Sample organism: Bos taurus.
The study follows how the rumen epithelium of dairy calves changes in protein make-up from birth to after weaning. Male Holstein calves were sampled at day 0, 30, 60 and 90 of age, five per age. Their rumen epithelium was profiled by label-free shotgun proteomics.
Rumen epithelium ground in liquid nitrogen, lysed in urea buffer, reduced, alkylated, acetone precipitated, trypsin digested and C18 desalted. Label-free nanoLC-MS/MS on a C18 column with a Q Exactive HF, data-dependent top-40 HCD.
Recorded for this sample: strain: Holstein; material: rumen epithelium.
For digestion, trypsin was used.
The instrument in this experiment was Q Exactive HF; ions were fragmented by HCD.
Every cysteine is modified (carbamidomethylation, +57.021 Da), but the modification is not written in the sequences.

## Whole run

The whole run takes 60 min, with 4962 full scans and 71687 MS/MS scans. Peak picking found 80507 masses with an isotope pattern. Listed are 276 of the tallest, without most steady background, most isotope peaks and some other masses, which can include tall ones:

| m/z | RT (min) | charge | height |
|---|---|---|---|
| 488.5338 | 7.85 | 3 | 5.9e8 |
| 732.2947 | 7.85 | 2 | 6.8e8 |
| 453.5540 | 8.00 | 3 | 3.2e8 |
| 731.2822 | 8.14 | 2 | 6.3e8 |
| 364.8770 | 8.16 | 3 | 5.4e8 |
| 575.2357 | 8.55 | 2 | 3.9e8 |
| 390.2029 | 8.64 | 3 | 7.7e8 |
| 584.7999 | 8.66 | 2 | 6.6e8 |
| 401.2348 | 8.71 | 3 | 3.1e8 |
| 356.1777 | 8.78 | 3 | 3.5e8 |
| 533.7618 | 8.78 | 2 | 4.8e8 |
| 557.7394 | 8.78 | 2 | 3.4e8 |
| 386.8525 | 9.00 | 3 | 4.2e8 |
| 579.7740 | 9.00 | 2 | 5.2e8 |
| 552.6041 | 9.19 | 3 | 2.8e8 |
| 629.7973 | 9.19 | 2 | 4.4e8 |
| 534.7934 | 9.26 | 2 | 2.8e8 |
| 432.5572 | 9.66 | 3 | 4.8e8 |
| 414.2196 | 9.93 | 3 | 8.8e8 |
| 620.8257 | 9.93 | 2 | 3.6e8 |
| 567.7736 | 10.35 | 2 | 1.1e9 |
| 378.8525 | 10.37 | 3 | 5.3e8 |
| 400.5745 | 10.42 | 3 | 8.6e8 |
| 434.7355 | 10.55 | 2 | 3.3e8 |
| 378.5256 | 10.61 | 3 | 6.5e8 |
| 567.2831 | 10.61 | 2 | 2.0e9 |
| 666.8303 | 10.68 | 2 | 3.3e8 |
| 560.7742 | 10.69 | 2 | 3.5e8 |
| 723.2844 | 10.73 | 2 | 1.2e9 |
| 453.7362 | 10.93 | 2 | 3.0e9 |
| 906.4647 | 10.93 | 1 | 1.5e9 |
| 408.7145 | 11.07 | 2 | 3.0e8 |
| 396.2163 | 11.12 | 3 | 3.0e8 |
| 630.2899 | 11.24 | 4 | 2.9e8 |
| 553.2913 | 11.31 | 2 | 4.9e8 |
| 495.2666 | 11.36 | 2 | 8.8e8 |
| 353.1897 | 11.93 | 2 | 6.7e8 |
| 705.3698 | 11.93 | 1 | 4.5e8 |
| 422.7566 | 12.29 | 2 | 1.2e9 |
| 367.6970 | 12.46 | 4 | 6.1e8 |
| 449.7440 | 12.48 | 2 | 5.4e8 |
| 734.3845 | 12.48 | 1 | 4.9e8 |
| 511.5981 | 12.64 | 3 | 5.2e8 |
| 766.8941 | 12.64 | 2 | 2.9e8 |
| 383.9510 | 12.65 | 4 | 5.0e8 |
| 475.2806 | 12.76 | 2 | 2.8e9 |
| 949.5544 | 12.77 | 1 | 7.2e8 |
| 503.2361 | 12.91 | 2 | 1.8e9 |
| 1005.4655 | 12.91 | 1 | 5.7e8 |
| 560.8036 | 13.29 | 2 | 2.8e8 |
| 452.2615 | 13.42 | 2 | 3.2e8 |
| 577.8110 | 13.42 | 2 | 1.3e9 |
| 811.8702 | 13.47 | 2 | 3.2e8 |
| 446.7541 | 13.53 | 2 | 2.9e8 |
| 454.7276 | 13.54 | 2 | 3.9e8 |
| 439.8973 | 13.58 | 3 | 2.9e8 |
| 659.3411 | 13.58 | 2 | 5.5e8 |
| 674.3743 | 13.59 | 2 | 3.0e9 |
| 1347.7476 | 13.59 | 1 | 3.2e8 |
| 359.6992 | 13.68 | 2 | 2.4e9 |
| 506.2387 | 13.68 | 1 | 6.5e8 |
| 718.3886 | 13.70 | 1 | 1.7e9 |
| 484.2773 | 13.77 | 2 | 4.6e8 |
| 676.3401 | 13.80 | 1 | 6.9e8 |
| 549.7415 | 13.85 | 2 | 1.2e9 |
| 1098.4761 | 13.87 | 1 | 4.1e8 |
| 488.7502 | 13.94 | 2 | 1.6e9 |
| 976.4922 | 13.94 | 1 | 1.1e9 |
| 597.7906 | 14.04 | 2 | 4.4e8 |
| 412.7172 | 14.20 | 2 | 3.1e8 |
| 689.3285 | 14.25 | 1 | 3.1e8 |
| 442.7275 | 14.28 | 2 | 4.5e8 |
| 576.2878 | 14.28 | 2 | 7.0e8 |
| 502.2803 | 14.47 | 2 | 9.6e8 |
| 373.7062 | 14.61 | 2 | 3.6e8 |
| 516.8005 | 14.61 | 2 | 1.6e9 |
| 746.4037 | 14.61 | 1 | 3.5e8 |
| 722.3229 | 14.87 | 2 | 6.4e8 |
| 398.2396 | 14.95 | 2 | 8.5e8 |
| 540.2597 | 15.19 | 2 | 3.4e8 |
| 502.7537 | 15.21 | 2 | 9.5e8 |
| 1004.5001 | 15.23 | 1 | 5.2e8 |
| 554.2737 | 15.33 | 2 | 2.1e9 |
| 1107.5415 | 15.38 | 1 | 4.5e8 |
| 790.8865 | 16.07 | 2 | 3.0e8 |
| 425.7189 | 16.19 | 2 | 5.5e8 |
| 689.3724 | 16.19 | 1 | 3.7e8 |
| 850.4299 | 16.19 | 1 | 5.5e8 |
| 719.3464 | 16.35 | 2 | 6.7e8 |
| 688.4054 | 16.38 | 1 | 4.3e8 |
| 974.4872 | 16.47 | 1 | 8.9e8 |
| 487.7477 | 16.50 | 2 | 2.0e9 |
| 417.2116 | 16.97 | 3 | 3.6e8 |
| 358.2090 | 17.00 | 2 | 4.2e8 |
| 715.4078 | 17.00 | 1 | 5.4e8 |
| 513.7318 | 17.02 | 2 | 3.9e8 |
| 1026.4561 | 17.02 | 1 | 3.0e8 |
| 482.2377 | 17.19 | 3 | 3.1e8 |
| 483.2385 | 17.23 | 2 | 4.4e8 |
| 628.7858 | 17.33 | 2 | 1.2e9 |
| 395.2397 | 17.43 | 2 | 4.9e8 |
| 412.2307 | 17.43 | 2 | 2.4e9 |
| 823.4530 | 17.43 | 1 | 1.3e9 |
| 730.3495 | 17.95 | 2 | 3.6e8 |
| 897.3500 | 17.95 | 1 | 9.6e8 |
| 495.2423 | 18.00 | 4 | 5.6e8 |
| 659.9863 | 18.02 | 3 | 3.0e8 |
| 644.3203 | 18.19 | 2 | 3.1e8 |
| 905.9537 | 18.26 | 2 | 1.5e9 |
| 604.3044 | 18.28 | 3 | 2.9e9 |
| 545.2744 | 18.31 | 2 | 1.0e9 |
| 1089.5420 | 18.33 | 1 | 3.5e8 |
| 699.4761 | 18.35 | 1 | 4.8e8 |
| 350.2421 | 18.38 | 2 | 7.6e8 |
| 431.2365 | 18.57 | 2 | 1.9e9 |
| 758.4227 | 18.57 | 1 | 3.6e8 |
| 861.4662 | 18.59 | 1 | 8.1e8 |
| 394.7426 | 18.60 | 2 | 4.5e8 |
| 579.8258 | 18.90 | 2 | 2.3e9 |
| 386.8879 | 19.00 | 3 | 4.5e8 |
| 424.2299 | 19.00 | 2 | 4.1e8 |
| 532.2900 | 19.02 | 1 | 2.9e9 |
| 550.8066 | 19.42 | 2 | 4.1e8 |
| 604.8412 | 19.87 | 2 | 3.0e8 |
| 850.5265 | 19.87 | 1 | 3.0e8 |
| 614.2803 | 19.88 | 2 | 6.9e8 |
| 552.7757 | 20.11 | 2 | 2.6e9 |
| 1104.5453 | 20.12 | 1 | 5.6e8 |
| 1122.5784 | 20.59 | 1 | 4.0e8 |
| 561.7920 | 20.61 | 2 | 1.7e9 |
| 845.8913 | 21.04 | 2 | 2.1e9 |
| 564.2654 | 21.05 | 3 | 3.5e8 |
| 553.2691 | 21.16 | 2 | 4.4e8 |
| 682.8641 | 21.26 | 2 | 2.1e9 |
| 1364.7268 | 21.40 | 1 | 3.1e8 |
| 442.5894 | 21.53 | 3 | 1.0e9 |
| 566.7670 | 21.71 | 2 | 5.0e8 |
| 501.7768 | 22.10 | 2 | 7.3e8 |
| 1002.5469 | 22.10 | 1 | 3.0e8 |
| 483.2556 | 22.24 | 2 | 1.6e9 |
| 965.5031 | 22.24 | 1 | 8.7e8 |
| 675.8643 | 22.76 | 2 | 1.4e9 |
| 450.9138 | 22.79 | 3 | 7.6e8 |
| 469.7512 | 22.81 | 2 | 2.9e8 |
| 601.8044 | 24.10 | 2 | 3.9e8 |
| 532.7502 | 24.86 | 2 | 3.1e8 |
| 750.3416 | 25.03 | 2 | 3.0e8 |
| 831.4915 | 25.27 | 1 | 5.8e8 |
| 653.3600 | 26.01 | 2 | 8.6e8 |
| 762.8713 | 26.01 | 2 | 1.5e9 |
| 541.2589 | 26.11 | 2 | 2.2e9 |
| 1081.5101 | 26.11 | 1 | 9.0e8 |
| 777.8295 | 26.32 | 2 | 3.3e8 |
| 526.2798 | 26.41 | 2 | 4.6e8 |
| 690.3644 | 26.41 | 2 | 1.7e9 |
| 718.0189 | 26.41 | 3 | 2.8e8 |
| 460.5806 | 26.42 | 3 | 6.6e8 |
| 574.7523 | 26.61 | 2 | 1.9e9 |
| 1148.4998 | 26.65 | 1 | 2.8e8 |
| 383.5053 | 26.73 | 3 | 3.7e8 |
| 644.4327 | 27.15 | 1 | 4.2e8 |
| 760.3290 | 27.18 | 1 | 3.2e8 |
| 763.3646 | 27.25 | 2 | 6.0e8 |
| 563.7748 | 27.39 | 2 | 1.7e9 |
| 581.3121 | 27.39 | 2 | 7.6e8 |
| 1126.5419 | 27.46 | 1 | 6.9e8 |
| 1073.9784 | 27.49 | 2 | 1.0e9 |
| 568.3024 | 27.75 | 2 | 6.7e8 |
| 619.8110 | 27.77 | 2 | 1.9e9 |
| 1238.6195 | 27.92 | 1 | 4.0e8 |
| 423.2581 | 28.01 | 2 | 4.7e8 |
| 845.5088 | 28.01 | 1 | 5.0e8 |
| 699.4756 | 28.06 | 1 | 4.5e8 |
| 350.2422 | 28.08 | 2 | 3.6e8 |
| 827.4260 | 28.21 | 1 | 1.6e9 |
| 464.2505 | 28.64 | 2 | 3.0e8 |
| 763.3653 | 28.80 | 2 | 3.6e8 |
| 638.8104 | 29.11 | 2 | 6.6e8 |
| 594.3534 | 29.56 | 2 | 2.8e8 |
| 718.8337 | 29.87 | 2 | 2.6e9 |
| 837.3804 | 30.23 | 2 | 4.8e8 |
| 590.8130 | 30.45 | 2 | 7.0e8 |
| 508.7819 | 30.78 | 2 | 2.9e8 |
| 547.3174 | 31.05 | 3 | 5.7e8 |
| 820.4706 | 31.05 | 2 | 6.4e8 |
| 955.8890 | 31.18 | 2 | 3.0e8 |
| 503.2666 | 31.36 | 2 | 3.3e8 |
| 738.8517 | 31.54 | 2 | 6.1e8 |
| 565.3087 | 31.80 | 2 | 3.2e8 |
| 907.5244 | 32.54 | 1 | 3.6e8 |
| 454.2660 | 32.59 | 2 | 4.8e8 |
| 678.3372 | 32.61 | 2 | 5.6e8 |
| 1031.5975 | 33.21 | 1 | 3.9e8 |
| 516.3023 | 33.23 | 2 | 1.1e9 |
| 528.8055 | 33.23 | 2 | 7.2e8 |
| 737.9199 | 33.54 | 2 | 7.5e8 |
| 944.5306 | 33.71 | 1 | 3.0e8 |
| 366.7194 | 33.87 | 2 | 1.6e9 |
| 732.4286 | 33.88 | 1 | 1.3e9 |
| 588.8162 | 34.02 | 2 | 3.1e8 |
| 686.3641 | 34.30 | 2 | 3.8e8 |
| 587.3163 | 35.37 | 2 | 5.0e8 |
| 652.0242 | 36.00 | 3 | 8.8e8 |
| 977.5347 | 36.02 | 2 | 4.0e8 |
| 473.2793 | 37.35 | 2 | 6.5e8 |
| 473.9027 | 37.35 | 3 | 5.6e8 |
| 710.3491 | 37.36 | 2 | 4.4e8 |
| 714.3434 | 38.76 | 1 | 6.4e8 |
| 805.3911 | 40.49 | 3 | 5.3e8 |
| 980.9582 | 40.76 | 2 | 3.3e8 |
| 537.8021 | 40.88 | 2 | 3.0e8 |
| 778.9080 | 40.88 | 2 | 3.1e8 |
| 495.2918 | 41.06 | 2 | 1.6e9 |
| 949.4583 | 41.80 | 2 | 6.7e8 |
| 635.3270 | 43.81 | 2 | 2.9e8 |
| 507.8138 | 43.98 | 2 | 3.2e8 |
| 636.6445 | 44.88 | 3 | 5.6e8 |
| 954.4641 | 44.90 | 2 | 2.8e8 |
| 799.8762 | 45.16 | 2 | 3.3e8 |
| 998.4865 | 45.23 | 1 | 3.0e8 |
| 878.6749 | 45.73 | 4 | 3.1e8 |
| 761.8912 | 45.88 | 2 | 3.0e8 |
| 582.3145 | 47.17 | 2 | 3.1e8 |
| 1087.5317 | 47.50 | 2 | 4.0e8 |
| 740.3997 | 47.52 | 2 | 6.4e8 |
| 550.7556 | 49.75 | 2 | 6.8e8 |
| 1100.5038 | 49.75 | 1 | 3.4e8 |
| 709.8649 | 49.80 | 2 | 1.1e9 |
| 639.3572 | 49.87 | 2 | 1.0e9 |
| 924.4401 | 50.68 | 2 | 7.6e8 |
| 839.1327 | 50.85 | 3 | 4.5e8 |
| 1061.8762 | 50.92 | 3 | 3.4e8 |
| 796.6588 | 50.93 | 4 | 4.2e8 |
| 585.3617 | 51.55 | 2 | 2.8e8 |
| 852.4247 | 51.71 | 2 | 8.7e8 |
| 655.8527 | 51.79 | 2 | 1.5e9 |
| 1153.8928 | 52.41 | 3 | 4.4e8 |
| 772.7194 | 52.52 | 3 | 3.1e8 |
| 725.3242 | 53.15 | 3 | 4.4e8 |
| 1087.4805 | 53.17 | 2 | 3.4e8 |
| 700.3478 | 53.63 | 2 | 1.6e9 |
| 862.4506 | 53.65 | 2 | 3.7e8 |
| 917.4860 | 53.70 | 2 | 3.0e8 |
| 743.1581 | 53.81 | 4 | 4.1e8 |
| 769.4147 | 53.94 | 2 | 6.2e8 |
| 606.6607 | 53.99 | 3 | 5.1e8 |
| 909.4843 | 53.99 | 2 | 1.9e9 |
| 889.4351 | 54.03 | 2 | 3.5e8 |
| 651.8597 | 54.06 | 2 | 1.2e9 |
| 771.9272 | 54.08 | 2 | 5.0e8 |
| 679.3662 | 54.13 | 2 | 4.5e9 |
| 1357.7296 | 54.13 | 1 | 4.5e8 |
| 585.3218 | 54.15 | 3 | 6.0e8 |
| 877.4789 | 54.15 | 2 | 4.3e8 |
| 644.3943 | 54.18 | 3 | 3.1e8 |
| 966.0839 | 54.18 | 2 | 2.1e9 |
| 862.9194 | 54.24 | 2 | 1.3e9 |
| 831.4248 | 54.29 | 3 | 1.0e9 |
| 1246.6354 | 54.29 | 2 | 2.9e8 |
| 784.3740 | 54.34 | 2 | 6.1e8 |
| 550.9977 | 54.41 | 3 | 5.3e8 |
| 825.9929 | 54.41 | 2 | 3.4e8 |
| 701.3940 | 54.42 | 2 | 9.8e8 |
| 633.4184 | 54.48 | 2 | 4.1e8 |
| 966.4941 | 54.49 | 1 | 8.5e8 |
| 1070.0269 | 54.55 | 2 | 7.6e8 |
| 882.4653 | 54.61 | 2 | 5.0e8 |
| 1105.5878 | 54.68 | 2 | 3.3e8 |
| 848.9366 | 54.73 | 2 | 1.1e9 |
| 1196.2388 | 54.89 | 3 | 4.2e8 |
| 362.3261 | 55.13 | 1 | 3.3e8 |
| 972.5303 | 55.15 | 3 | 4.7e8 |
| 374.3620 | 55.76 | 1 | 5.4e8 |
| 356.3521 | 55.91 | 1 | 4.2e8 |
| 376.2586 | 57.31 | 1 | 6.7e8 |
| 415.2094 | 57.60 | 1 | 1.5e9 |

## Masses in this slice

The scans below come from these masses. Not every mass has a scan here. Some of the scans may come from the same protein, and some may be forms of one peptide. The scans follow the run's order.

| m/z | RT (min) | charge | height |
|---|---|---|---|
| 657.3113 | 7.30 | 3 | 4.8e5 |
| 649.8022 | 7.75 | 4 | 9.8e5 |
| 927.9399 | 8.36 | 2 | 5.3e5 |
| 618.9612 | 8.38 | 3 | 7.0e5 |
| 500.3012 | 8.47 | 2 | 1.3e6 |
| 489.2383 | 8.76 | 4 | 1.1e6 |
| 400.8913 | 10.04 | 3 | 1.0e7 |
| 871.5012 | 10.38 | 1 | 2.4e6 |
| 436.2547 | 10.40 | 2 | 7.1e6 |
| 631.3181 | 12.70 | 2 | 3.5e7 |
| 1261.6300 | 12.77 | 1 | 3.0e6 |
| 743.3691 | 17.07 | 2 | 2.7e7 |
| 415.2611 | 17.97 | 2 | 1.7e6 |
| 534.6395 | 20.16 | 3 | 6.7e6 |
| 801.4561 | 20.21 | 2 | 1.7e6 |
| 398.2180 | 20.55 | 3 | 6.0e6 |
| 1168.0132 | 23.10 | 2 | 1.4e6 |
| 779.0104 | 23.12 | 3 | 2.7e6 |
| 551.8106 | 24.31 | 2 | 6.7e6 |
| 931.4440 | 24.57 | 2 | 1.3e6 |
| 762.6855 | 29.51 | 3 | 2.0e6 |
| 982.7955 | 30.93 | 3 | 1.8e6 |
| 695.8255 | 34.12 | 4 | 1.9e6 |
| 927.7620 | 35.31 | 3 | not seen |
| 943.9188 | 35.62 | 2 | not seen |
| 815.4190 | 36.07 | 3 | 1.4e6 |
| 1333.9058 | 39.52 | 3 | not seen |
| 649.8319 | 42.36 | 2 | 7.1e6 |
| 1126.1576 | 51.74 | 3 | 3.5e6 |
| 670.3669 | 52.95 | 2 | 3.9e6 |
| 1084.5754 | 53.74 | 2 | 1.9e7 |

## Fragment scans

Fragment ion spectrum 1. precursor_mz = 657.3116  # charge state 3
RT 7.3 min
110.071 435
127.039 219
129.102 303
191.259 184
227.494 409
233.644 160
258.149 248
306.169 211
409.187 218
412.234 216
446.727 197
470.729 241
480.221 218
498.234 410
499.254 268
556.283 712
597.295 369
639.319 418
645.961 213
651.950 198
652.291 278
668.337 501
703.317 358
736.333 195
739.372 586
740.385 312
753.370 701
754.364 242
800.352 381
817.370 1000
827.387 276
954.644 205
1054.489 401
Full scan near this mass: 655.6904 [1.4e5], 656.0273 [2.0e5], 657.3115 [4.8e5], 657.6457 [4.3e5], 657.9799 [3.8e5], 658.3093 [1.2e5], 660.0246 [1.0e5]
Putative IDs:
1. ASTHTVAASGGGGVNM[Oxidation]GSHQK 99%
From: Adducin 3 (ADD3, Q08E01)
Interpreted peaks:
y7	817.37
y5	556.28
b8	739.37
b7	668.34
H immonium	110.07
y6-CH4SO	639.32
b5	498.23
b13	1054.49
b6	597.30
y6	703.32
y1-H2O	129.10
y4	499.25
y2-NH3	258.15
b11++	470.73
y7++	409.19
b5-H2O	480.22
y3	412.23
b17++	736.33

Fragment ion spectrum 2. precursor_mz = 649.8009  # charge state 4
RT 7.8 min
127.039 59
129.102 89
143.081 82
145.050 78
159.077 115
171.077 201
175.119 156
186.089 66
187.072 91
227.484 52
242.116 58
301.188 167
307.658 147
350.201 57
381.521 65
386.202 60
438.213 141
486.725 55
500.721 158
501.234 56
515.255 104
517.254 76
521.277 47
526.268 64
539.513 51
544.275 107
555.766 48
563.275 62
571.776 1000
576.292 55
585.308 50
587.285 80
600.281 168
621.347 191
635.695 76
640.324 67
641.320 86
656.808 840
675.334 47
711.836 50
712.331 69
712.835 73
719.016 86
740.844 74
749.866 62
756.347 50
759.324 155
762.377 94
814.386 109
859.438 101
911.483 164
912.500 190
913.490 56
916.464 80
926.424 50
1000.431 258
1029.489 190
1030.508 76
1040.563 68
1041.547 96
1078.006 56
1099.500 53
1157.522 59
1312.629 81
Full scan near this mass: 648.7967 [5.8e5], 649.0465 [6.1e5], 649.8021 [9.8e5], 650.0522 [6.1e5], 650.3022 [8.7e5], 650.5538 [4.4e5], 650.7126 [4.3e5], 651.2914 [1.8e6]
Putative IDs:
1. GESGNKGEP[Oxidation]GAVGQP[Oxidation]GP[Oxidation]P[Oxidation]GPSGEEGKR 70%
2. none of these 30%
From: Collagen alpha-2(I) chain (COL1A2, P02465), if the peptide is right
Interpreted peaks:
y11++	571.78
y13++	656.81
b11	1000.43
internal P[Oxidation]G	171.08
y10	1029.49
y12++	600.28
b11++	500.72
y1	175.12
b8	759.32
y13+++	438.21
a2	159.08
y10++	515.26
y8	859.44
y7	762.38
b2	187.07
internal P[Oxidation]G-CO	143.08
y13	1312.63
y9	916.46
y15-NH3++	740.84
y14-NH3++ iso1	712.84
y14-NH3++	712.33
internal GQ	186.09
y11+++	381.52
internal QP[Oxidation]	242.12
b12	1099.50
y14-H2O++	711.84
y6	675.33

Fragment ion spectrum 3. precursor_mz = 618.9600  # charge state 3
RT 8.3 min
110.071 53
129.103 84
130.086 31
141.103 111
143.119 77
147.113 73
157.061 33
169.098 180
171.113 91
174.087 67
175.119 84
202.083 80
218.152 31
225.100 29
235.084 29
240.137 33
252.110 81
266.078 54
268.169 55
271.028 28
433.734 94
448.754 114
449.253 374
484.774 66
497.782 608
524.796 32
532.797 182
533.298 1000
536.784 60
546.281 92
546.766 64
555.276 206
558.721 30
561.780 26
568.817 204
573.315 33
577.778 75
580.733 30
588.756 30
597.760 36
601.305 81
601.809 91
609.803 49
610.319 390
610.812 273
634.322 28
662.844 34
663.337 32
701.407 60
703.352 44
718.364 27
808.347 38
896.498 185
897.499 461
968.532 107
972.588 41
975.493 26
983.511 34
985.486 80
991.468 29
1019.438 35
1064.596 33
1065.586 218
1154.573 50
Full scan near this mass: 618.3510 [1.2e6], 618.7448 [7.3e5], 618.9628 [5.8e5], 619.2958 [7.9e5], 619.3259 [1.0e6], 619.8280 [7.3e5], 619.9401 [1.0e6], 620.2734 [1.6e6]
Putative IDs:
1. NSGSGQGLGGGPGSHTATANK 90%
From: SH3 domain binding protein 1 (SH3BP1, E1BH11)
Interpreted peaks:
y1-H2O	129.10
b2	202.08
y13++	577.78
y1	147.11
a2	174.09
H immonium	110.07
y13	1154.57
y15++	662.84
y1-NH3	130.09
y14++	634.32
y16-NH3++	718.36

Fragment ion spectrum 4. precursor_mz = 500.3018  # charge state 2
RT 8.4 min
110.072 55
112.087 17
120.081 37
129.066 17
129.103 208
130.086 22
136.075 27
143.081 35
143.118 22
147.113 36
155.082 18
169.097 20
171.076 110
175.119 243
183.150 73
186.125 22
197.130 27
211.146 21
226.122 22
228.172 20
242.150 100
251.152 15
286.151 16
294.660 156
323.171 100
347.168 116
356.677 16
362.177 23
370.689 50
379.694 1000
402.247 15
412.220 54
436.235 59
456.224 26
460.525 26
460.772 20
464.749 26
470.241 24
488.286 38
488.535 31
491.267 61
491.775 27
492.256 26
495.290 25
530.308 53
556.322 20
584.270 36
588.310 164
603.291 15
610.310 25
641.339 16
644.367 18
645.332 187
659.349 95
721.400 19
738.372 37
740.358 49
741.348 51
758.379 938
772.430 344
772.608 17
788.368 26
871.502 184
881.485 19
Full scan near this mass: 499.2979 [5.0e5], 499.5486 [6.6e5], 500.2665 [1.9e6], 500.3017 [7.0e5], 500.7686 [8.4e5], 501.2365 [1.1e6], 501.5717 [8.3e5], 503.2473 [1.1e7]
Putative IDs:
1. KVIEQVQR 99%
From: Fibrinogen alpha chain (FGA, P02672)
Interpreted peaks:
y6	772.43
y1	175.12
y7	871.50
y5	659.35
y4	530.31
b2-NH3	211.15
b2	228.17
R-NH3 immonium	112.09
y2-NH3	286.15
y5-H2O	641.34
y3	402.25

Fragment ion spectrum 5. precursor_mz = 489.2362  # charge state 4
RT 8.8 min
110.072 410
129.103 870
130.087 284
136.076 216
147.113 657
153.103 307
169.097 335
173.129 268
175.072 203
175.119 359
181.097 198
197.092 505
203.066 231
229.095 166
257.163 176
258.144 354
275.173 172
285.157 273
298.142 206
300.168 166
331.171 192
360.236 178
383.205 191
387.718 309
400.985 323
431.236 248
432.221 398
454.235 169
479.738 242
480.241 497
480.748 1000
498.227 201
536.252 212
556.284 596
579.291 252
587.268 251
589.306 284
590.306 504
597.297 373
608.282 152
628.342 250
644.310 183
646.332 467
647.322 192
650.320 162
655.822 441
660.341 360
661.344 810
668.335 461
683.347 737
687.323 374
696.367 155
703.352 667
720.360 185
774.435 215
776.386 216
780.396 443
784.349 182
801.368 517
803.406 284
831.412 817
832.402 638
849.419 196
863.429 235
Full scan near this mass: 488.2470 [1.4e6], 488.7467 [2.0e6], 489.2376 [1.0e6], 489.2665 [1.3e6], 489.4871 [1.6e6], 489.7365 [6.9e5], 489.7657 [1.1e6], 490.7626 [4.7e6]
Against scan 1, the neutral mass is about 16.00 Da lighter. Shared peaks include scan 1's b5, b6, b7 and y5. Moved by the same mass: scan 1's y6 to 687.32, y7 to 801.37.
Putative IDs:
1. ASTHTVAASGGGGVNMGSHQK 99%
From: Adducin 3 (ADD3, Q08E01)
Interpreted peaks:
y1-H2O	129.10
y1	147.11
y5	556.28
y7	801.37
b7	668.34
H immonium	110.07
y6	687.32
b6	597.30
y2-NH3	258.14
y1-NH3	130.09
b6-H2O	579.29
y11++	536.25
b5	498.23
y7-NH3	784.35
y2-H2O	257.16
y2	275.17
internal GGGG	229.10
b7-H2O	650.32
y13++	608.28

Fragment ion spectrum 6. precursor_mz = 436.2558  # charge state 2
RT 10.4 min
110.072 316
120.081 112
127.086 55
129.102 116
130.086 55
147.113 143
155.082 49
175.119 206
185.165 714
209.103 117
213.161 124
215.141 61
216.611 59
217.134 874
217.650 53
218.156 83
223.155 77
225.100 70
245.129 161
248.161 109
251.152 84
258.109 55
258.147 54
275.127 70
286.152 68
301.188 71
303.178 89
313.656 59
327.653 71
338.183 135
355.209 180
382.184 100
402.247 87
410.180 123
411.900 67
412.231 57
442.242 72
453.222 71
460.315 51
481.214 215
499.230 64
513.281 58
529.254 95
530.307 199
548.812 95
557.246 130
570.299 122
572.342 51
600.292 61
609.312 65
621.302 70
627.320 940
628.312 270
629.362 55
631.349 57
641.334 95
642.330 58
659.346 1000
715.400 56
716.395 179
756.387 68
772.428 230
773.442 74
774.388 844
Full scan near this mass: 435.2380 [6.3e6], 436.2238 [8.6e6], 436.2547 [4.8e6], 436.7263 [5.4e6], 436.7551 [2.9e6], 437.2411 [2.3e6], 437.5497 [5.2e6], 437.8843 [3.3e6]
Relative to scan 4, this peptide measures about 128.09 Da lighter. Shared peaks include that scan's y1, y3, y4, y5 and y6.
Putative IDs:
1. VIEQVQR 99%
From: Fibrinogen alpha chain (FGA, P02672)
Interpreted peaks:
y5	659.35
a2	185.17
y6	772.43
y1	175.12
y4	530.31
b2	213.16
y5-H2O	641.33
y2	303.18
y3	402.25
y2-NH3	286.15
y4-NH3	513.28
y5-NH3	642.33

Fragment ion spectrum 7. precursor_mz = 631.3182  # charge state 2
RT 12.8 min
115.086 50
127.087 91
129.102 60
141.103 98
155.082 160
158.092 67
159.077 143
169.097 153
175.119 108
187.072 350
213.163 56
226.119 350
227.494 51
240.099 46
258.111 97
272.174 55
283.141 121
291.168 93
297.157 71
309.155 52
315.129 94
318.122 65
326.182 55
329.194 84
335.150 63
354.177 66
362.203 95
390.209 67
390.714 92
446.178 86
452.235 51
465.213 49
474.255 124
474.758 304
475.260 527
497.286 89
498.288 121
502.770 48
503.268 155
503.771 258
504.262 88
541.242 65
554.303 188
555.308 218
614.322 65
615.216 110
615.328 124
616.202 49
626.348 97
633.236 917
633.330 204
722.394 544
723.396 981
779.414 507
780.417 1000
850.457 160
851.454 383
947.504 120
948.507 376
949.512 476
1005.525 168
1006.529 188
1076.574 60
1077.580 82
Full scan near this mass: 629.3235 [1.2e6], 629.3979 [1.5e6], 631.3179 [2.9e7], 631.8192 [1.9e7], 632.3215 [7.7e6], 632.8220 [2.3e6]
Putative IDs:
1. GEAGPAGPAGPAGPR 99%
From: Collagen alpha-2(I) chain (COL1A2, P02465)
Interpreted peaks:
y8	722.39
y9	779.41
internal AGP	226.12
b2	187.07
y6	554.30
y10	850.46
a2	159.08
y11++	474.26
internal GPAG	283.14
y11	947.50
y1	175.12
b3	258.11
b4	315.13
y5	497.29
y3	329.19
internal AGPA	297.16
y9++	390.21
y1-NH3	158.09
y2	272.17
b6-H2O	465.21
y12++	502.77
b3-H2O	240.10

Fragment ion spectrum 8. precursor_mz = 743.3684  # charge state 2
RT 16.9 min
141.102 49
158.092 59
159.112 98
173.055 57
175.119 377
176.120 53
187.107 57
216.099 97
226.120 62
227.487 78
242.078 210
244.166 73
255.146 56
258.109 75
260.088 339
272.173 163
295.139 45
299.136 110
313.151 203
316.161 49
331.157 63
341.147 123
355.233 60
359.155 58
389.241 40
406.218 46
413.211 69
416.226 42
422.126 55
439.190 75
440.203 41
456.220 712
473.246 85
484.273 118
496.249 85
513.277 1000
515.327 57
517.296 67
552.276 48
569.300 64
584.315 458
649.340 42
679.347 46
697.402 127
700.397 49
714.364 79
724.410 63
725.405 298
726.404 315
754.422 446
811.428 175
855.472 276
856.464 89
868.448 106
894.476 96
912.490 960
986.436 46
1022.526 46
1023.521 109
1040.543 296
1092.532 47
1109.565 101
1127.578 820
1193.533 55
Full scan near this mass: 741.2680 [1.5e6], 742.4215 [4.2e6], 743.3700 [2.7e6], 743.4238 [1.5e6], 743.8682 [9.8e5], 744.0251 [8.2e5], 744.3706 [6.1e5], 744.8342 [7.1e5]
Putative IDs:
1. GDSVSQGTGLAPGSPR 99%
From: Fibrinogen alpha chain (FGA, P02672)
Interpreted peaks:
y5	513.28
y10	912.49
y12	1127.58
y6	584.32
y8	754.42
y1	175.12
b3	260.09
y11	1040.54
y9	855.47
b3-H2O	242.08
internal APGS	313.15
y2	272.17
y7	697.40
b4-H2O	341.15
y11-NH3	1023.52
y12-H2O	1109.57
internal SV-CO	159.11
internal SQ	216.10
y10-H2O	894.48
y5-NH3	496.25
internal APG	226.12
y1-NH3	158.09
b4	359.16
b2	173.06
internal SV	187.11
y2-NH3	255.15
y1 iso1	176.12
y11-H2O	1022.53
y4	416.23

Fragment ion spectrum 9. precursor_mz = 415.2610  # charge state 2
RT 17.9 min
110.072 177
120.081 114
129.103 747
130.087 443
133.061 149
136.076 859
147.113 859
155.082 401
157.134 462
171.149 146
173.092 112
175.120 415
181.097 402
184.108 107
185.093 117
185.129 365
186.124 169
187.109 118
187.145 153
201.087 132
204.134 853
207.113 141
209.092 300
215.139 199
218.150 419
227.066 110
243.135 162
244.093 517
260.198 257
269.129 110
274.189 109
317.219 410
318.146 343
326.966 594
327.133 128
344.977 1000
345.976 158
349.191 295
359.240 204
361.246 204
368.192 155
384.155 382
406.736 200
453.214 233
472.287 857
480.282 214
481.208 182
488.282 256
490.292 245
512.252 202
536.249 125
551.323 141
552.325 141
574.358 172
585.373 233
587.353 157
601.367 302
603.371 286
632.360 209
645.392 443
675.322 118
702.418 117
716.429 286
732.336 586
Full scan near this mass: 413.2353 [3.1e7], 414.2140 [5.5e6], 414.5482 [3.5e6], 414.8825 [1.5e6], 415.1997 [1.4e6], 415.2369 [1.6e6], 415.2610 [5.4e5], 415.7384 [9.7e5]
Putative IDs:
1. LAAGASVLK 95%
From: SH3 domain binding protein 1 (SH3BP1, E1BH11)
Interpreted peaks:
y1	147.11
y1-H2O	129.10
a2	157.13
y1-NH3	130.09
y7	645.39
b2	185.13
y8	716.43
y2	260.20
y4-NH3++	215.14
y6	574.36

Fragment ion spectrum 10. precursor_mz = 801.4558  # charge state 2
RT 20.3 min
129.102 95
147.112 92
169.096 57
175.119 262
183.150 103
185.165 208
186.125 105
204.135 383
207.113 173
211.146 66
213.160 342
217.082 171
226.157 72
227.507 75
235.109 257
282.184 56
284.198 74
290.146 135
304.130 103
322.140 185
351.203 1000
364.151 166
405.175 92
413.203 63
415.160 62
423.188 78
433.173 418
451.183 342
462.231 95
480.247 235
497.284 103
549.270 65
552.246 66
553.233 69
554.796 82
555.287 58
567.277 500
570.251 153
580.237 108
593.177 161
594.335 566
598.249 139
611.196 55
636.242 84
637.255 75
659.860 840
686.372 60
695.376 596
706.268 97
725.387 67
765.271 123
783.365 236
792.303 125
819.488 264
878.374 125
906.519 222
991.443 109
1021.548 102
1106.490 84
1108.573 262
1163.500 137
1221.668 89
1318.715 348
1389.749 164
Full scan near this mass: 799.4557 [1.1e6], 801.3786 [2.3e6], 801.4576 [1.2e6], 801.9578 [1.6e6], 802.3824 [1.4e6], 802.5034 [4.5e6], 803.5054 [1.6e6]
Putative IDs:
1. IVAPISDSPKPPPQR 99%
From: 6-phosphogluconolactonase (PGLS, Q2TBQ8)
Interpreted peaks:
y12++	659.86
y13++	695.38
y5	594.34
y12	1318.72
b2	213.16
y7	819.49
y1	175.12
y10	1108.57
y8	906.52
a2	185.17
y13	1389.75
y4	497.28
internal PI-CO	183.15
y9	1021.55
y11	1221.67
y10++	554.80
b3	284.20
internal PK	226.16
internal PI	211.15
internal PISD	413.20
y13-H2O++	686.37
internal AP	169.10
internal API	282.18

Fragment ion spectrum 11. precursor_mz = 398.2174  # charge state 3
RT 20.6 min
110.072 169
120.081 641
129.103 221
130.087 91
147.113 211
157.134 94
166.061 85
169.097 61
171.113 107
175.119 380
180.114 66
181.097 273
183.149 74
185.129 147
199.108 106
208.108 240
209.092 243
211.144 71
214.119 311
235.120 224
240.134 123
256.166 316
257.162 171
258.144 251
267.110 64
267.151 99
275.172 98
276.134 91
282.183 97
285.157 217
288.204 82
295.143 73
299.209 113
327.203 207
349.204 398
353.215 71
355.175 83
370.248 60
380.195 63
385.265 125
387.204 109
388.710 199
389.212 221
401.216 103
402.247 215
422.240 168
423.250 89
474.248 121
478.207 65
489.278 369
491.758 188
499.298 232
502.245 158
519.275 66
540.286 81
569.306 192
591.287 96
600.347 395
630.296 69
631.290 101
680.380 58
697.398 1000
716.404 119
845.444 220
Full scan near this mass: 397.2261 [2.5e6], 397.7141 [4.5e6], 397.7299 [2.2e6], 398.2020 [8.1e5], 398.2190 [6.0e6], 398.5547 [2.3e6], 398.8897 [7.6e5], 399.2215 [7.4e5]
Putative IDs:
1. LPHENLSNLR 99%
From: SH3 domain binding protein 1 (SH3BP1, E1BH11)
Interpreted peaks:
y1	175.12
y4	489.28
y7	845.44
y3	402.25
y8++	491.76
H immonium	110.07
y6	716.40
b7-H2O++	387.20
b5	591.29
y2	288.20
y9++	540.29
a2	183.15
b2	211.14

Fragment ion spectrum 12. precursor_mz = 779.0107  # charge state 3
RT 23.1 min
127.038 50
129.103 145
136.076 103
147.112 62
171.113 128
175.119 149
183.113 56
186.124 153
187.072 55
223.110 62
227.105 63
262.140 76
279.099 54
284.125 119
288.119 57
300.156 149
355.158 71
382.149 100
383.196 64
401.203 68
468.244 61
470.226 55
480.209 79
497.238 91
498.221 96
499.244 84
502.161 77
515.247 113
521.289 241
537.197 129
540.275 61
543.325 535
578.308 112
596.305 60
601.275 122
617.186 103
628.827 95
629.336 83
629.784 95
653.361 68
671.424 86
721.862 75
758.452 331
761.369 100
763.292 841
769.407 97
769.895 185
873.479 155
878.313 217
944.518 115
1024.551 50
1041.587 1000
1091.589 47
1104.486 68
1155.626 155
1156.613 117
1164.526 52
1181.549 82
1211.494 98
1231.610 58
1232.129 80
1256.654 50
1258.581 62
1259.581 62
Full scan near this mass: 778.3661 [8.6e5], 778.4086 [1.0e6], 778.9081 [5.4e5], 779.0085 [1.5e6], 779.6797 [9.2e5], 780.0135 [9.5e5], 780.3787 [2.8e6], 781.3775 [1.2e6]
Putative IDs:
1. GKPEGAIQNNDGLYDPECDDK 99%
From: Epithelial cell adhesion molecule (EPCAM, Q3T0L5)
Interpreted peaks:
y6	763.29
y7	878.31
b2	186.12
y1-H2O	129.10
y4	537.20
internal PEG	284.13
internal PECDD	617.19
Y immonium	136.08
y6++	382.15
y10	1211.49
b12	1181.55
internal DPEC	502.16
y2	262.14
b7	653.36
y1	147.11
b6	540.28
internal PEGAI	468.24
internal PEGAIQ	596.31
b12-NH3	1164.53

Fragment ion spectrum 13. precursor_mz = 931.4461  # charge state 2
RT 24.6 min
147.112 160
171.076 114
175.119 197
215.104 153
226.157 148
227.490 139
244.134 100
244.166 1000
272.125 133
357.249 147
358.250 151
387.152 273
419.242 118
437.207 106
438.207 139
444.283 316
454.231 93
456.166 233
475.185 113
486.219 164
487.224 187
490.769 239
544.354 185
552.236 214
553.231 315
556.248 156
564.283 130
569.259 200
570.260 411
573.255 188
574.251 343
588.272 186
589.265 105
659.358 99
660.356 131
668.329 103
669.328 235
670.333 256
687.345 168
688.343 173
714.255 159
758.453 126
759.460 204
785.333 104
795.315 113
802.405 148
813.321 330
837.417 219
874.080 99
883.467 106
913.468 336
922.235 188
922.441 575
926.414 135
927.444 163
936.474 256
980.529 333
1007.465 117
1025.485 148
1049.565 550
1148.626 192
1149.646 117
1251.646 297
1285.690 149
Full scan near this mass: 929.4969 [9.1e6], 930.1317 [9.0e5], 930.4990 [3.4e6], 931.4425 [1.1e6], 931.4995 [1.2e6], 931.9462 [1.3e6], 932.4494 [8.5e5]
Putative IDs:
1. EEGCTHVIVTTACGSLK 99%
From: S-methyl-5'-thioadenosine phosphorylase (MTAP, Q3MHF7)
Interpreted peaks:
precursor-H2O++	922.44
y10	1049.57
b7	813.32
y9	936.47
internal GCTH	456.17
y8	837.42
y11	1148.63
y1	147.11
b6	714.26
y12	1285.69
y15++	802.41
b9	1025.49
b8	926.41
y5	564.28
b9-H2O	1007.47
b7-H2O	795.32

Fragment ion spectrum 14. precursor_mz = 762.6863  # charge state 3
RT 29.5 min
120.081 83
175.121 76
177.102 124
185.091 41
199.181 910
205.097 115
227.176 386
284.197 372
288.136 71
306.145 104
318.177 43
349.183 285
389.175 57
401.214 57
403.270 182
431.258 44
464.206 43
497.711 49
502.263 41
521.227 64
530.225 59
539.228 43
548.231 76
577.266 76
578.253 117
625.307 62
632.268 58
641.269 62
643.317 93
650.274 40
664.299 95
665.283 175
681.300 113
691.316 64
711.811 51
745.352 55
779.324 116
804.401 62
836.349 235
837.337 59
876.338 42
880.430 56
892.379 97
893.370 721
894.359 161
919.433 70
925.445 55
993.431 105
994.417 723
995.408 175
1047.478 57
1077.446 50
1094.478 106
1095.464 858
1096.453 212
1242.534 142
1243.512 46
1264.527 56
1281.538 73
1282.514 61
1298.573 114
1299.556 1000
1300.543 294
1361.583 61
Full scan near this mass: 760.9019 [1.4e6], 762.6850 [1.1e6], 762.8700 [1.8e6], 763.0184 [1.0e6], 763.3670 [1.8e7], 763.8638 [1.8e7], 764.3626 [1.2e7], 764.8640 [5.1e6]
Putative IDs:
1. TGFHTVPGQPGCQDINECLR 90%
From: Prolow-density lipoprotein receptor-related protein 1 (LRP1, E1BGJ0)
Interpreted peaks:
y11++	681.30
b3	306.15
b6	643.32
F immonium	120.08
y1	175.12
y4	577.27
b3-H2O	288.14
y7	919.43
y5	691.32
b6-H2O	625.31
y6	804.40
y11	1361.58
y8	1047.48
y10	1264.53
b9	925.45

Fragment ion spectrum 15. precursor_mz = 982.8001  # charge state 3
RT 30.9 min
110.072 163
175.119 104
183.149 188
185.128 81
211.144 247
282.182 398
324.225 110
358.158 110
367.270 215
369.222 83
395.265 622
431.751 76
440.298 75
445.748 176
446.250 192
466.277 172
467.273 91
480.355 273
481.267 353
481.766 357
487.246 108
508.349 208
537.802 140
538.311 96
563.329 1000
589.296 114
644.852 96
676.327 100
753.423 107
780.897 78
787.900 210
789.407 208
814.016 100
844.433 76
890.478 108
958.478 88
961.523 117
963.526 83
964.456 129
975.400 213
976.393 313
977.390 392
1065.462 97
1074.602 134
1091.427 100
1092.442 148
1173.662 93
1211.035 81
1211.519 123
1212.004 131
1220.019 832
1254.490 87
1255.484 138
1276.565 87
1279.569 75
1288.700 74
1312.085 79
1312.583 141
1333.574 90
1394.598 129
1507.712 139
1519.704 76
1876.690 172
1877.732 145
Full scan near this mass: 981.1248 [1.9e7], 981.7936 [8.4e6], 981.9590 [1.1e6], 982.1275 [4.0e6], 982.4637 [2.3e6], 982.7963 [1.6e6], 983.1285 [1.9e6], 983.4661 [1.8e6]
Putative IDs:
1. LPLALPSASQDCSSGGSGSSEGGSGHPPPPR 90%
From: Hsp70-binding protein 1 (HSPBP1, Q2KJ77)
Interpreted peaks:
y5	563.33
y26++	1220.02
b4	395.27
internal PLA	282.18
y21-NH3++	976.39
a5	480.36
b2	211.14
a4	367.27
b5	508.35
a2	183.15
y4	466.28
H immonium	110.07
y23++	1092.44
y28++ iso1	1312.58
y26-NH3++	1211.52
b10-NH3	961.52
b3	324.23
y1	175.12
y10	958.48
y27++	1276.57
y3	369.22
internal LA	185.13
y28++	1312.09
y8	844.43
y17	1519.70
Probable co-eluting peptide: EDIVLNSQNCISPSETR, charge 2, m/z 981.46; its peaks: b3 358.16, y5 589.30, y6 676.33, y7 789.41

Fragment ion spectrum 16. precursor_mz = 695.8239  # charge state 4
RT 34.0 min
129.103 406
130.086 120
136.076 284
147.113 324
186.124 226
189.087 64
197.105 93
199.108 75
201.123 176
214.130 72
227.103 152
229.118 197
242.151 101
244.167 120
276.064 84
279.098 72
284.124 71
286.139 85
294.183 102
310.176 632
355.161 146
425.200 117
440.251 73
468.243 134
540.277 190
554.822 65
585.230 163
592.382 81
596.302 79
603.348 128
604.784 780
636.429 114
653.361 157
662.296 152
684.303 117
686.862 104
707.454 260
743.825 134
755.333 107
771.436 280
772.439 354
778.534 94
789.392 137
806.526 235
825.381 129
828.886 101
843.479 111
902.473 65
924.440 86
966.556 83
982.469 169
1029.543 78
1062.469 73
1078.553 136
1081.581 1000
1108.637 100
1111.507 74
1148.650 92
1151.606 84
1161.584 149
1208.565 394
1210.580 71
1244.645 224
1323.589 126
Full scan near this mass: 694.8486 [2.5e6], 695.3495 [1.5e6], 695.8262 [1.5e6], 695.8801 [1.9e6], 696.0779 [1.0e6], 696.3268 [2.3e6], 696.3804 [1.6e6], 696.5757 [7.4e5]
Compared with scan 12, this peptide measures about 445.26 Da heavier. Recurring here: that scan's b2, b6, b7 and y1. Shifted by that mass, divided by the ion's charge: scan 12's y4 to 982.47 (y8 here), y6 to 1208.57 (y10 here), y6++ to 604.78 (y10++ here), y7 to 1323.59 (y11 here).
Putative IDs:
1. GKPEGAIQNNDGLYDPECDDKGLFK 99%
From: Epithelial cell adhesion molecule (EPCAM, Q3T0L5)
Interpreted peaks:
y10++	604.78
y1-H2O	129.10
y10	1208.57
y1	147.11
Y immonium	136.08
b2	186.12
b6	540.28
y8	982.47
b7	653.36
y11++	662.30
internal PEGA	355.16
y12++	743.83
internal PEGAI	468.24
y11	1323.59
y1-NH3	130.09
y2	294.18
internal GAI	242.15
y14++	828.89
internal DGL	286.14
y5	592.38
internal PEGAIQ	596.30
y9	1111.51
internal PEG	284.12
Probable co-eluting peptide: GRVPLLAVCDYK, charge 2, m/z 695.88; its peaks: b2 214.13, y2 310.18, y3 425.20, y4 585.23, y5 684.30, b7 707.45, b8 806.53, b9 966.56, y9 1078.55, b10 1081.58, b11 1244.65

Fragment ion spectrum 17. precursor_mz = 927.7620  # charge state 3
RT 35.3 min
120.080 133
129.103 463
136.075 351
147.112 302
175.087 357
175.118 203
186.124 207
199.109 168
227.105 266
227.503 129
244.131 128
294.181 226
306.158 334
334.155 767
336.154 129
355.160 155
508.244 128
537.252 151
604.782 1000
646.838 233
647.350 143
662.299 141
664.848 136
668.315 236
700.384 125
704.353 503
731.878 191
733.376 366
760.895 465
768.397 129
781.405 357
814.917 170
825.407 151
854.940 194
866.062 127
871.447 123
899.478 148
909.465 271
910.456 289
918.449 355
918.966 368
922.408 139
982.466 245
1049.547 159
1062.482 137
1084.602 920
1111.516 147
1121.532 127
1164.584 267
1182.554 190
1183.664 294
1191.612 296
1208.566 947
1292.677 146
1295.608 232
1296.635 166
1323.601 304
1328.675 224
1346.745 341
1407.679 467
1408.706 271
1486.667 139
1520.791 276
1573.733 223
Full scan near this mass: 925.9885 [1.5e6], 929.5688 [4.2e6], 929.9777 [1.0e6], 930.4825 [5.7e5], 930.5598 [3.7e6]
Putative IDs:
1. GKPEGAIQN[Deamidated]NDGLYDPECDDKGLFK 40%
2. GKPEGAIQNN[Deamidated]DGLYDPECDDKGLFK 35%
3. GKPEGAIQ[Deamidated]NNDGLYDPECDDKGLFK 10%
4. none of these 15%
These differ only in where the modification sits.
From: Epithelial cell adhesion molecule (EPCAM, Q3T0L5)
Interpreted peaks (first sequence):
y10++	604.78
y10	1208.57
y1-H2O	129.10
b8	781.41
Y immonium	136.08
y11	1323.60
y1	147.11
y8	982.47
b13	1295.61
y2	294.18
b15	1573.73
b2	186.12
b12	1182.55
internal PEGA	355.16
y9	1111.52
y11++	662.30
y12	1486.67
F immonium	120.08
y23+++	866.06

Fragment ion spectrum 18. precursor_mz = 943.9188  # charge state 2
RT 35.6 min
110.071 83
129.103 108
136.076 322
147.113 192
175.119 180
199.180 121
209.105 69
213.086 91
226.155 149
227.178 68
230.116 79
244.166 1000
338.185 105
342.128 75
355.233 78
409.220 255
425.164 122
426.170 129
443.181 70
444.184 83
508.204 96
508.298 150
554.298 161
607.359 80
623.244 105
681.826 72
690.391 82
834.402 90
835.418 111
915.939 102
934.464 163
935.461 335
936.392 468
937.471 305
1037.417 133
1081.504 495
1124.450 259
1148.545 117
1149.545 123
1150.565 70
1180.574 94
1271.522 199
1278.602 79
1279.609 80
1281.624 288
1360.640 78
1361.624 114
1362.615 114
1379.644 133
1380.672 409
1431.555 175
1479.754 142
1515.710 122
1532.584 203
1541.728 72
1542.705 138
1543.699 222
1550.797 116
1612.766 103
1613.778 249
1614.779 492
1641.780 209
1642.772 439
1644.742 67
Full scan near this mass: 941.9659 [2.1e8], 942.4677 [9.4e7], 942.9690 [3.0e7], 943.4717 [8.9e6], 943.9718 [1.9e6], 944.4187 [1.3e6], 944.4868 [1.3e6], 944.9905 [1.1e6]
Putative IDs:
1. LLQTCFSTPTDDSMDR 99%
From: Hsp70-binding protein 1 (HSPBP1, Q2KJ77)
Interpreted peaks:
y10	1124.45
y13	1532.58
y11	1271.52
y1	175.12
y12	1431.56
y9	1037.42
b10	1149.55
a2	199.18
y5	623.24
b3	355.23
b2	227.18

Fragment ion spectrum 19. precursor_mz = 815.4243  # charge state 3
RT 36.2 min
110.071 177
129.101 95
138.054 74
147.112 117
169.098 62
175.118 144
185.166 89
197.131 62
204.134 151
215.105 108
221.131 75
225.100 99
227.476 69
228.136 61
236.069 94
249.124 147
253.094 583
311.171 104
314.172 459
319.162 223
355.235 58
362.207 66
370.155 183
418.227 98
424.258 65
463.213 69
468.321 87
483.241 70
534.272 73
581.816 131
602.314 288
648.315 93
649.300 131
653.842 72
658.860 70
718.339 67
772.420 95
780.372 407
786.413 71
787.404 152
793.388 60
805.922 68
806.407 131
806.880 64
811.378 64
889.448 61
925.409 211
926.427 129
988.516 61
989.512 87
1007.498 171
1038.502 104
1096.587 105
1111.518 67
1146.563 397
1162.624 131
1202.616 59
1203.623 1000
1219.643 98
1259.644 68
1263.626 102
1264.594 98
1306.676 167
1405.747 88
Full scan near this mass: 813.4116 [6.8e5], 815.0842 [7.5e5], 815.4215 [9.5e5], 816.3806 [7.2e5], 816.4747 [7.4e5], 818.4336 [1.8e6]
Putative IDs:
1. DHPALNYNIVSGPPSHNIVVN[Deamidated]GK picked at isotope +1 90%
From: Serine palmitoyltransferase 1 (SPTLC1, Q3MHG1)
Interpreted peaks:
y12-NH3 iso1	1203.62
b2	253.09
internal VVN[Deamidated]	314.17
y3	319.16
b8	925.41
H immonium	110.07
y13	1306.68
y2	204.13
y11++	581.82
y11	1162.62
y1	147.11
b9	1038.50
a2	225.10
y4	418.23
b12-NH3	1264.59
y12	1219.64
y1-H2O	129.10
b6	648.32
y14	1405.75
b5	534.27
y13++	653.84
b8++	463.21
b7	811.38
y12-NH3	1202.62

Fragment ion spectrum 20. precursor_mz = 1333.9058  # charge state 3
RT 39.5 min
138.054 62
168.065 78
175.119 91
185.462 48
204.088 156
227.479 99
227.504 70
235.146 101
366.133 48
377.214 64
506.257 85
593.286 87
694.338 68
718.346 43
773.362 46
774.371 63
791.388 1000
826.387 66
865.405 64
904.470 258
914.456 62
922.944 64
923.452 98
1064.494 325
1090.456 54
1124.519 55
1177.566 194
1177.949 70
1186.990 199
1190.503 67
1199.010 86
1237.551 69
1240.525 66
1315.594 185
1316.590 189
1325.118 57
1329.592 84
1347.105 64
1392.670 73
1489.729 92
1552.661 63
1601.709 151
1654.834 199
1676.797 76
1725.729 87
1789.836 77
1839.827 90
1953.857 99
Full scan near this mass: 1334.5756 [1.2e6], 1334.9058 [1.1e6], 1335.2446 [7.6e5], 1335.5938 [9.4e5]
Putative IDs:
1. VYDESIQLDHEGTNPCSVNN[Deamidated]GDCSQLCLPTSETTR picked at isotope +2 70%
2. VYDESIQLDHEGTNPCSVN[Deamidated]NGDCSQLCLPTSETTR picked at isotope +2 15%
3. none of these 15%
From: Prolow-density lipoprotein receptor-related protein 1 (LRP1, E1BGJ0)
Interpreted peaks (first sequence):
y7	791.39
y9	1064.49
y8	904.47
b14	1601.71
a2	235.15
y1	175.12
y5	593.29
y21++	1199.01
y4	506.26
b11	1329.59
y12	1392.67
y6	694.34
y21-NH3++	1190.50
y3	377.21
y7-NH3	774.37

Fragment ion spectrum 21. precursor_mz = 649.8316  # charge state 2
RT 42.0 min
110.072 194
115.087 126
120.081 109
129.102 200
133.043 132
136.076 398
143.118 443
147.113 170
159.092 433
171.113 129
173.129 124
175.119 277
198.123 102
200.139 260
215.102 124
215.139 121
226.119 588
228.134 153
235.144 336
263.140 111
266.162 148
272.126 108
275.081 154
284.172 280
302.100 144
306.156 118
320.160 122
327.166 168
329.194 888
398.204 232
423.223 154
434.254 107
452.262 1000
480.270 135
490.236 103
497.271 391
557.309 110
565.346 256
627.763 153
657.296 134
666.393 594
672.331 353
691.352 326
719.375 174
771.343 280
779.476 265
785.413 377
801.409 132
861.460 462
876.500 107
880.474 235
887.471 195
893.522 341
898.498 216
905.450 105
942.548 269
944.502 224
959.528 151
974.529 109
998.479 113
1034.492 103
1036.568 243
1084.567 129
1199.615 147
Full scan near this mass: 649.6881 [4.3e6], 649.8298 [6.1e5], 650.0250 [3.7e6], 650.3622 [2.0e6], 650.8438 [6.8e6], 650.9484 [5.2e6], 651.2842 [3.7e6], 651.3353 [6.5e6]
Putative IDs:
1. VN[Deamidated]GELLDLDPGR 98%
From: Epithelial cell adhesion molecule (EPCAM, Q3T0L5)
Interpreted peaks:
y3	329.19
y7	785.41
y6	672.33
y1	175.12
y8	898.50
y10	1084.57
b2	215.10
y5	557.31
b3	272.13

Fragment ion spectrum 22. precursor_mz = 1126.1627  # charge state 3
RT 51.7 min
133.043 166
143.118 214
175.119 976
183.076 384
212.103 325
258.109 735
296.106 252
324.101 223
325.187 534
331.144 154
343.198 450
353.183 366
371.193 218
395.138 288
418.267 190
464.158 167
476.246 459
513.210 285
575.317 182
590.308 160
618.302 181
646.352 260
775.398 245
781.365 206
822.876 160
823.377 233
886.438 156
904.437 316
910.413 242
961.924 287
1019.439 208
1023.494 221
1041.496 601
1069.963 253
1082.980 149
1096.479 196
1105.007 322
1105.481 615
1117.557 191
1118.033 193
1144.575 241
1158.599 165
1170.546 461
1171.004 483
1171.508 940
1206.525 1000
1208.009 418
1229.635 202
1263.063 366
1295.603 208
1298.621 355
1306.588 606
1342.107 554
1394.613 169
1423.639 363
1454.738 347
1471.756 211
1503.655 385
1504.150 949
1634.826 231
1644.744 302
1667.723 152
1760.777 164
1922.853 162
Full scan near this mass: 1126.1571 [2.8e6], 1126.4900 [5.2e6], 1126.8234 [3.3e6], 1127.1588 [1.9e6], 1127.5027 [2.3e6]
Putative IDs:
1. EAGICYASIAMATDYDCWKEHEEAVSVDR 99%
From: S-methyl-5'-thioadenosine phosphorylase (MTAP, Q3MHF7)
Interpreted peaks:
y20++	1206.53
y1	175.12
y25++ iso1	1504.15
y19++ iso1	1171.51
b3	258.11
y18++	1105.48
y22++	1306.59
y9	1041.50
y23++	1342.11
y19++	1171.00
y10	1170.55
y4	476.25
a4	343.20
y25++	1503.66
b2-H2O	183.08
b4-H2O	353.18
y21++	1263.06
y24++	1423.64
y11	1298.62
y8	904.44
y13	1644.74
internal CYA	395.14
y15++	961.92
b5-H2O	513.21
y6	646.35
y17++	1069.96
internal CY-CO	296.11
y7	775.40
y13++ iso1	823.38
internal CY	324.10
y9-H2O	1023.49
b4	371.19
y16++	1019.44
y18-H2O++	1096.48
y5	575.32
C(cam) immonium	133.04
y15	1922.85
y13++	822.88
y8-H2O	886.44
internal GIC	331.14

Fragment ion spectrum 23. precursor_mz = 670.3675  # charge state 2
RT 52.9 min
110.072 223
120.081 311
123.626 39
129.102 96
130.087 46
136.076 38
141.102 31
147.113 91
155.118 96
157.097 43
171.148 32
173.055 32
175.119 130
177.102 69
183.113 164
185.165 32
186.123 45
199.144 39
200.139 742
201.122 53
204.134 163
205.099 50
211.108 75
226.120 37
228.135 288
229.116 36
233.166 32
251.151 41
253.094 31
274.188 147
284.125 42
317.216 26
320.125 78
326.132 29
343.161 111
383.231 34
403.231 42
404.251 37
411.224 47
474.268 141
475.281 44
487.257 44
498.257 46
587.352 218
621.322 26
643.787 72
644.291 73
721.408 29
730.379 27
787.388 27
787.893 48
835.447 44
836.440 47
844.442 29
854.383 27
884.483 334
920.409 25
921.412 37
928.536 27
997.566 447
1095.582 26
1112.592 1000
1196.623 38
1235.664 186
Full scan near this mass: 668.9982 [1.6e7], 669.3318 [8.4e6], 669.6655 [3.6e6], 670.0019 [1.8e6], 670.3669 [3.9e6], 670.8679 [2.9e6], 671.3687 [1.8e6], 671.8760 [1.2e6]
Putative IDs:
1. NLDLN[Ammonia-loss]SIIAEVR 70%
2. none of these 30%
From: Keratin, type II cytoskeletal 73 (KRT73, A7YWK3) (or a close relative), if the peptide is right
Interpreted peaks:
y10	1112.59
a2	200.14
y9	997.57
y8	884.48
b2	228.14
y5	587.35
internal SI-H2O	183.11
y2	274.19
y4	474.27
y1	175.12
b3	343.16
b2-NH3	211.11
internal SI	201.12
internal LN[Ammonia-loss]SI	411.22
y3	403.23
b3-NH3	326.13

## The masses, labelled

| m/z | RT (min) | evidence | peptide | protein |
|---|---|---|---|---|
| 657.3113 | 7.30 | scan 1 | ASTHTVAASGGGGVNM[Oxidation]GSHQK | ADD3 |
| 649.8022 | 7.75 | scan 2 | GESGNKGEP[Oxidation]GAVGQP[Oxidation]GP[Oxidation]P[Oxidation]GPSGEEGKR (uncertain) | COL1A2, if the peptide is right |
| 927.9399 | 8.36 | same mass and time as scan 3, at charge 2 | NSGSGQGLGGGPGSHTATANK | SH3BP1 |
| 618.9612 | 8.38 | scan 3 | NSGSGQGLGGGPGSHTATANK | SH3BP1 |
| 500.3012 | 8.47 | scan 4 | KVIEQVQR | FGA |
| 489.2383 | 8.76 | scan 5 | ASTHTVAASGGGGVNMGSHQK | ADD3 |
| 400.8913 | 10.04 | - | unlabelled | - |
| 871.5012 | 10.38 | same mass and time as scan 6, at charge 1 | VIEQVQR | FGA |
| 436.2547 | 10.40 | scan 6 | VIEQVQR | FGA |
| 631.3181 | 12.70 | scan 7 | GEAGPAGPAGPAGPR | COL1A2 |
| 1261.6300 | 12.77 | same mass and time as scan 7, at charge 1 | GEAGPAGPAGPAGPR | COL1A2 |
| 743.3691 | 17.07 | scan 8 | GDSVSQGTGLAPGSPR | FGA |
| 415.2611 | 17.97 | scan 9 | LAAGASVLK | SH3BP1 |
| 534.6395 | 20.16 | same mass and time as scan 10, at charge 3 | IVAPISDSPKPPPQR | PGLS |
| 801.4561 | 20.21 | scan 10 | IVAPISDSPKPPPQR | PGLS |
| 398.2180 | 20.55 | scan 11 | LPHENLSNLR | SH3BP1 |
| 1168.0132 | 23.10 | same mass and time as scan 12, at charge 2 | GKPEGAIQNNDGLYDPECDDK | EPCAM |
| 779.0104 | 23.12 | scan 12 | GKPEGAIQNNDGLYDPECDDK | EPCAM |
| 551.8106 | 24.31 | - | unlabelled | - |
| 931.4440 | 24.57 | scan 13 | EEGCTHVIVTTACGSLK | MTAP |
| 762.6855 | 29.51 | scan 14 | TGFHTVPGQPGCQDINECLR | LRP1 |
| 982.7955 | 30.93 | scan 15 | LPLALPSASQDCSSGGSGSSEGGSGHPPPPR | HSPBP1 |
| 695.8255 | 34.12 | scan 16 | GKPEGAIQNNDGLYDPECDDKGLFK | EPCAM |
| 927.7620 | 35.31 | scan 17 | GKPEGAIQN[Deamidated]NDGLYDPECDDKGLFK (site uncertain) | EPCAM |
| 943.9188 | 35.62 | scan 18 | LLQTCFSTPTDDSMDR | HSPBP1 |
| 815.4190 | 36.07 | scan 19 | DHPALNYNIVSGPPSHNIVVN[Deamidated]GK picked at isotope +1 | SPTLC1 |
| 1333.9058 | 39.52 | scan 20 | VYDESIQLDHEGTNPCSVNN[Deamidated]GDCSQLCLPTSETTR picked at isotope +2 (uncertain) | LRP1 |
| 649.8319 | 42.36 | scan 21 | VN[Deamidated]GELLDLDPGR | EPCAM |
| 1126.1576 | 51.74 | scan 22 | EAGICYASIAMATDYDCWKEHEEAVSVDR | MTAP |
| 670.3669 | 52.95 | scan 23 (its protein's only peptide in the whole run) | NLDLN[Ammonia-loss]SIIAEVR (uncertain) | KRT73 (or a close relative), if the peptide is right (rests on one peptide) |
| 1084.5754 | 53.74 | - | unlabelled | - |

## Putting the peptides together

- Scans 3, 9 and 11: 3 peptides of SH3 domain binding protein 1 (SH3BP1, E1BH11). These scans cover residues 165-185, 311-319 and 389-398 of its 693 residues.
- Scans 4, 6 and 8: 3 peptides of Fibrinogen alpha chain (FGA, P02672). These scans cover residues 147-154 and 275-290 of its 615 residues.
- Scans 12, 16, 17 and 21: 3 peptides of Epithelial cell adhesion molecule (EPCAM, Q3T0L5). These scans cover residues 82-106 and 235-246 of its 314 residues.
- Scans 13 and 22: 2 peptides of S-methyl-5'-thioadenosine phosphorylase (MTAP, Q3MHF7). These scans cover residues 83-99 and 207-235 of its 283 residues.
- Scans 14 and 20: 2 peptides of Prolow-density lipoprotein receptor-related protein 1 (LRP1, E1BGJ0). These scans cover residues 1835-1869 and 3813-3832 of its 4546 residues.
- Scans 15 and 18: 2 peptides of Hsp70-binding protein 1 (HSPBP1, Q2KJ77). These scans cover residues 11-41 and 342-357 of its 357 residues.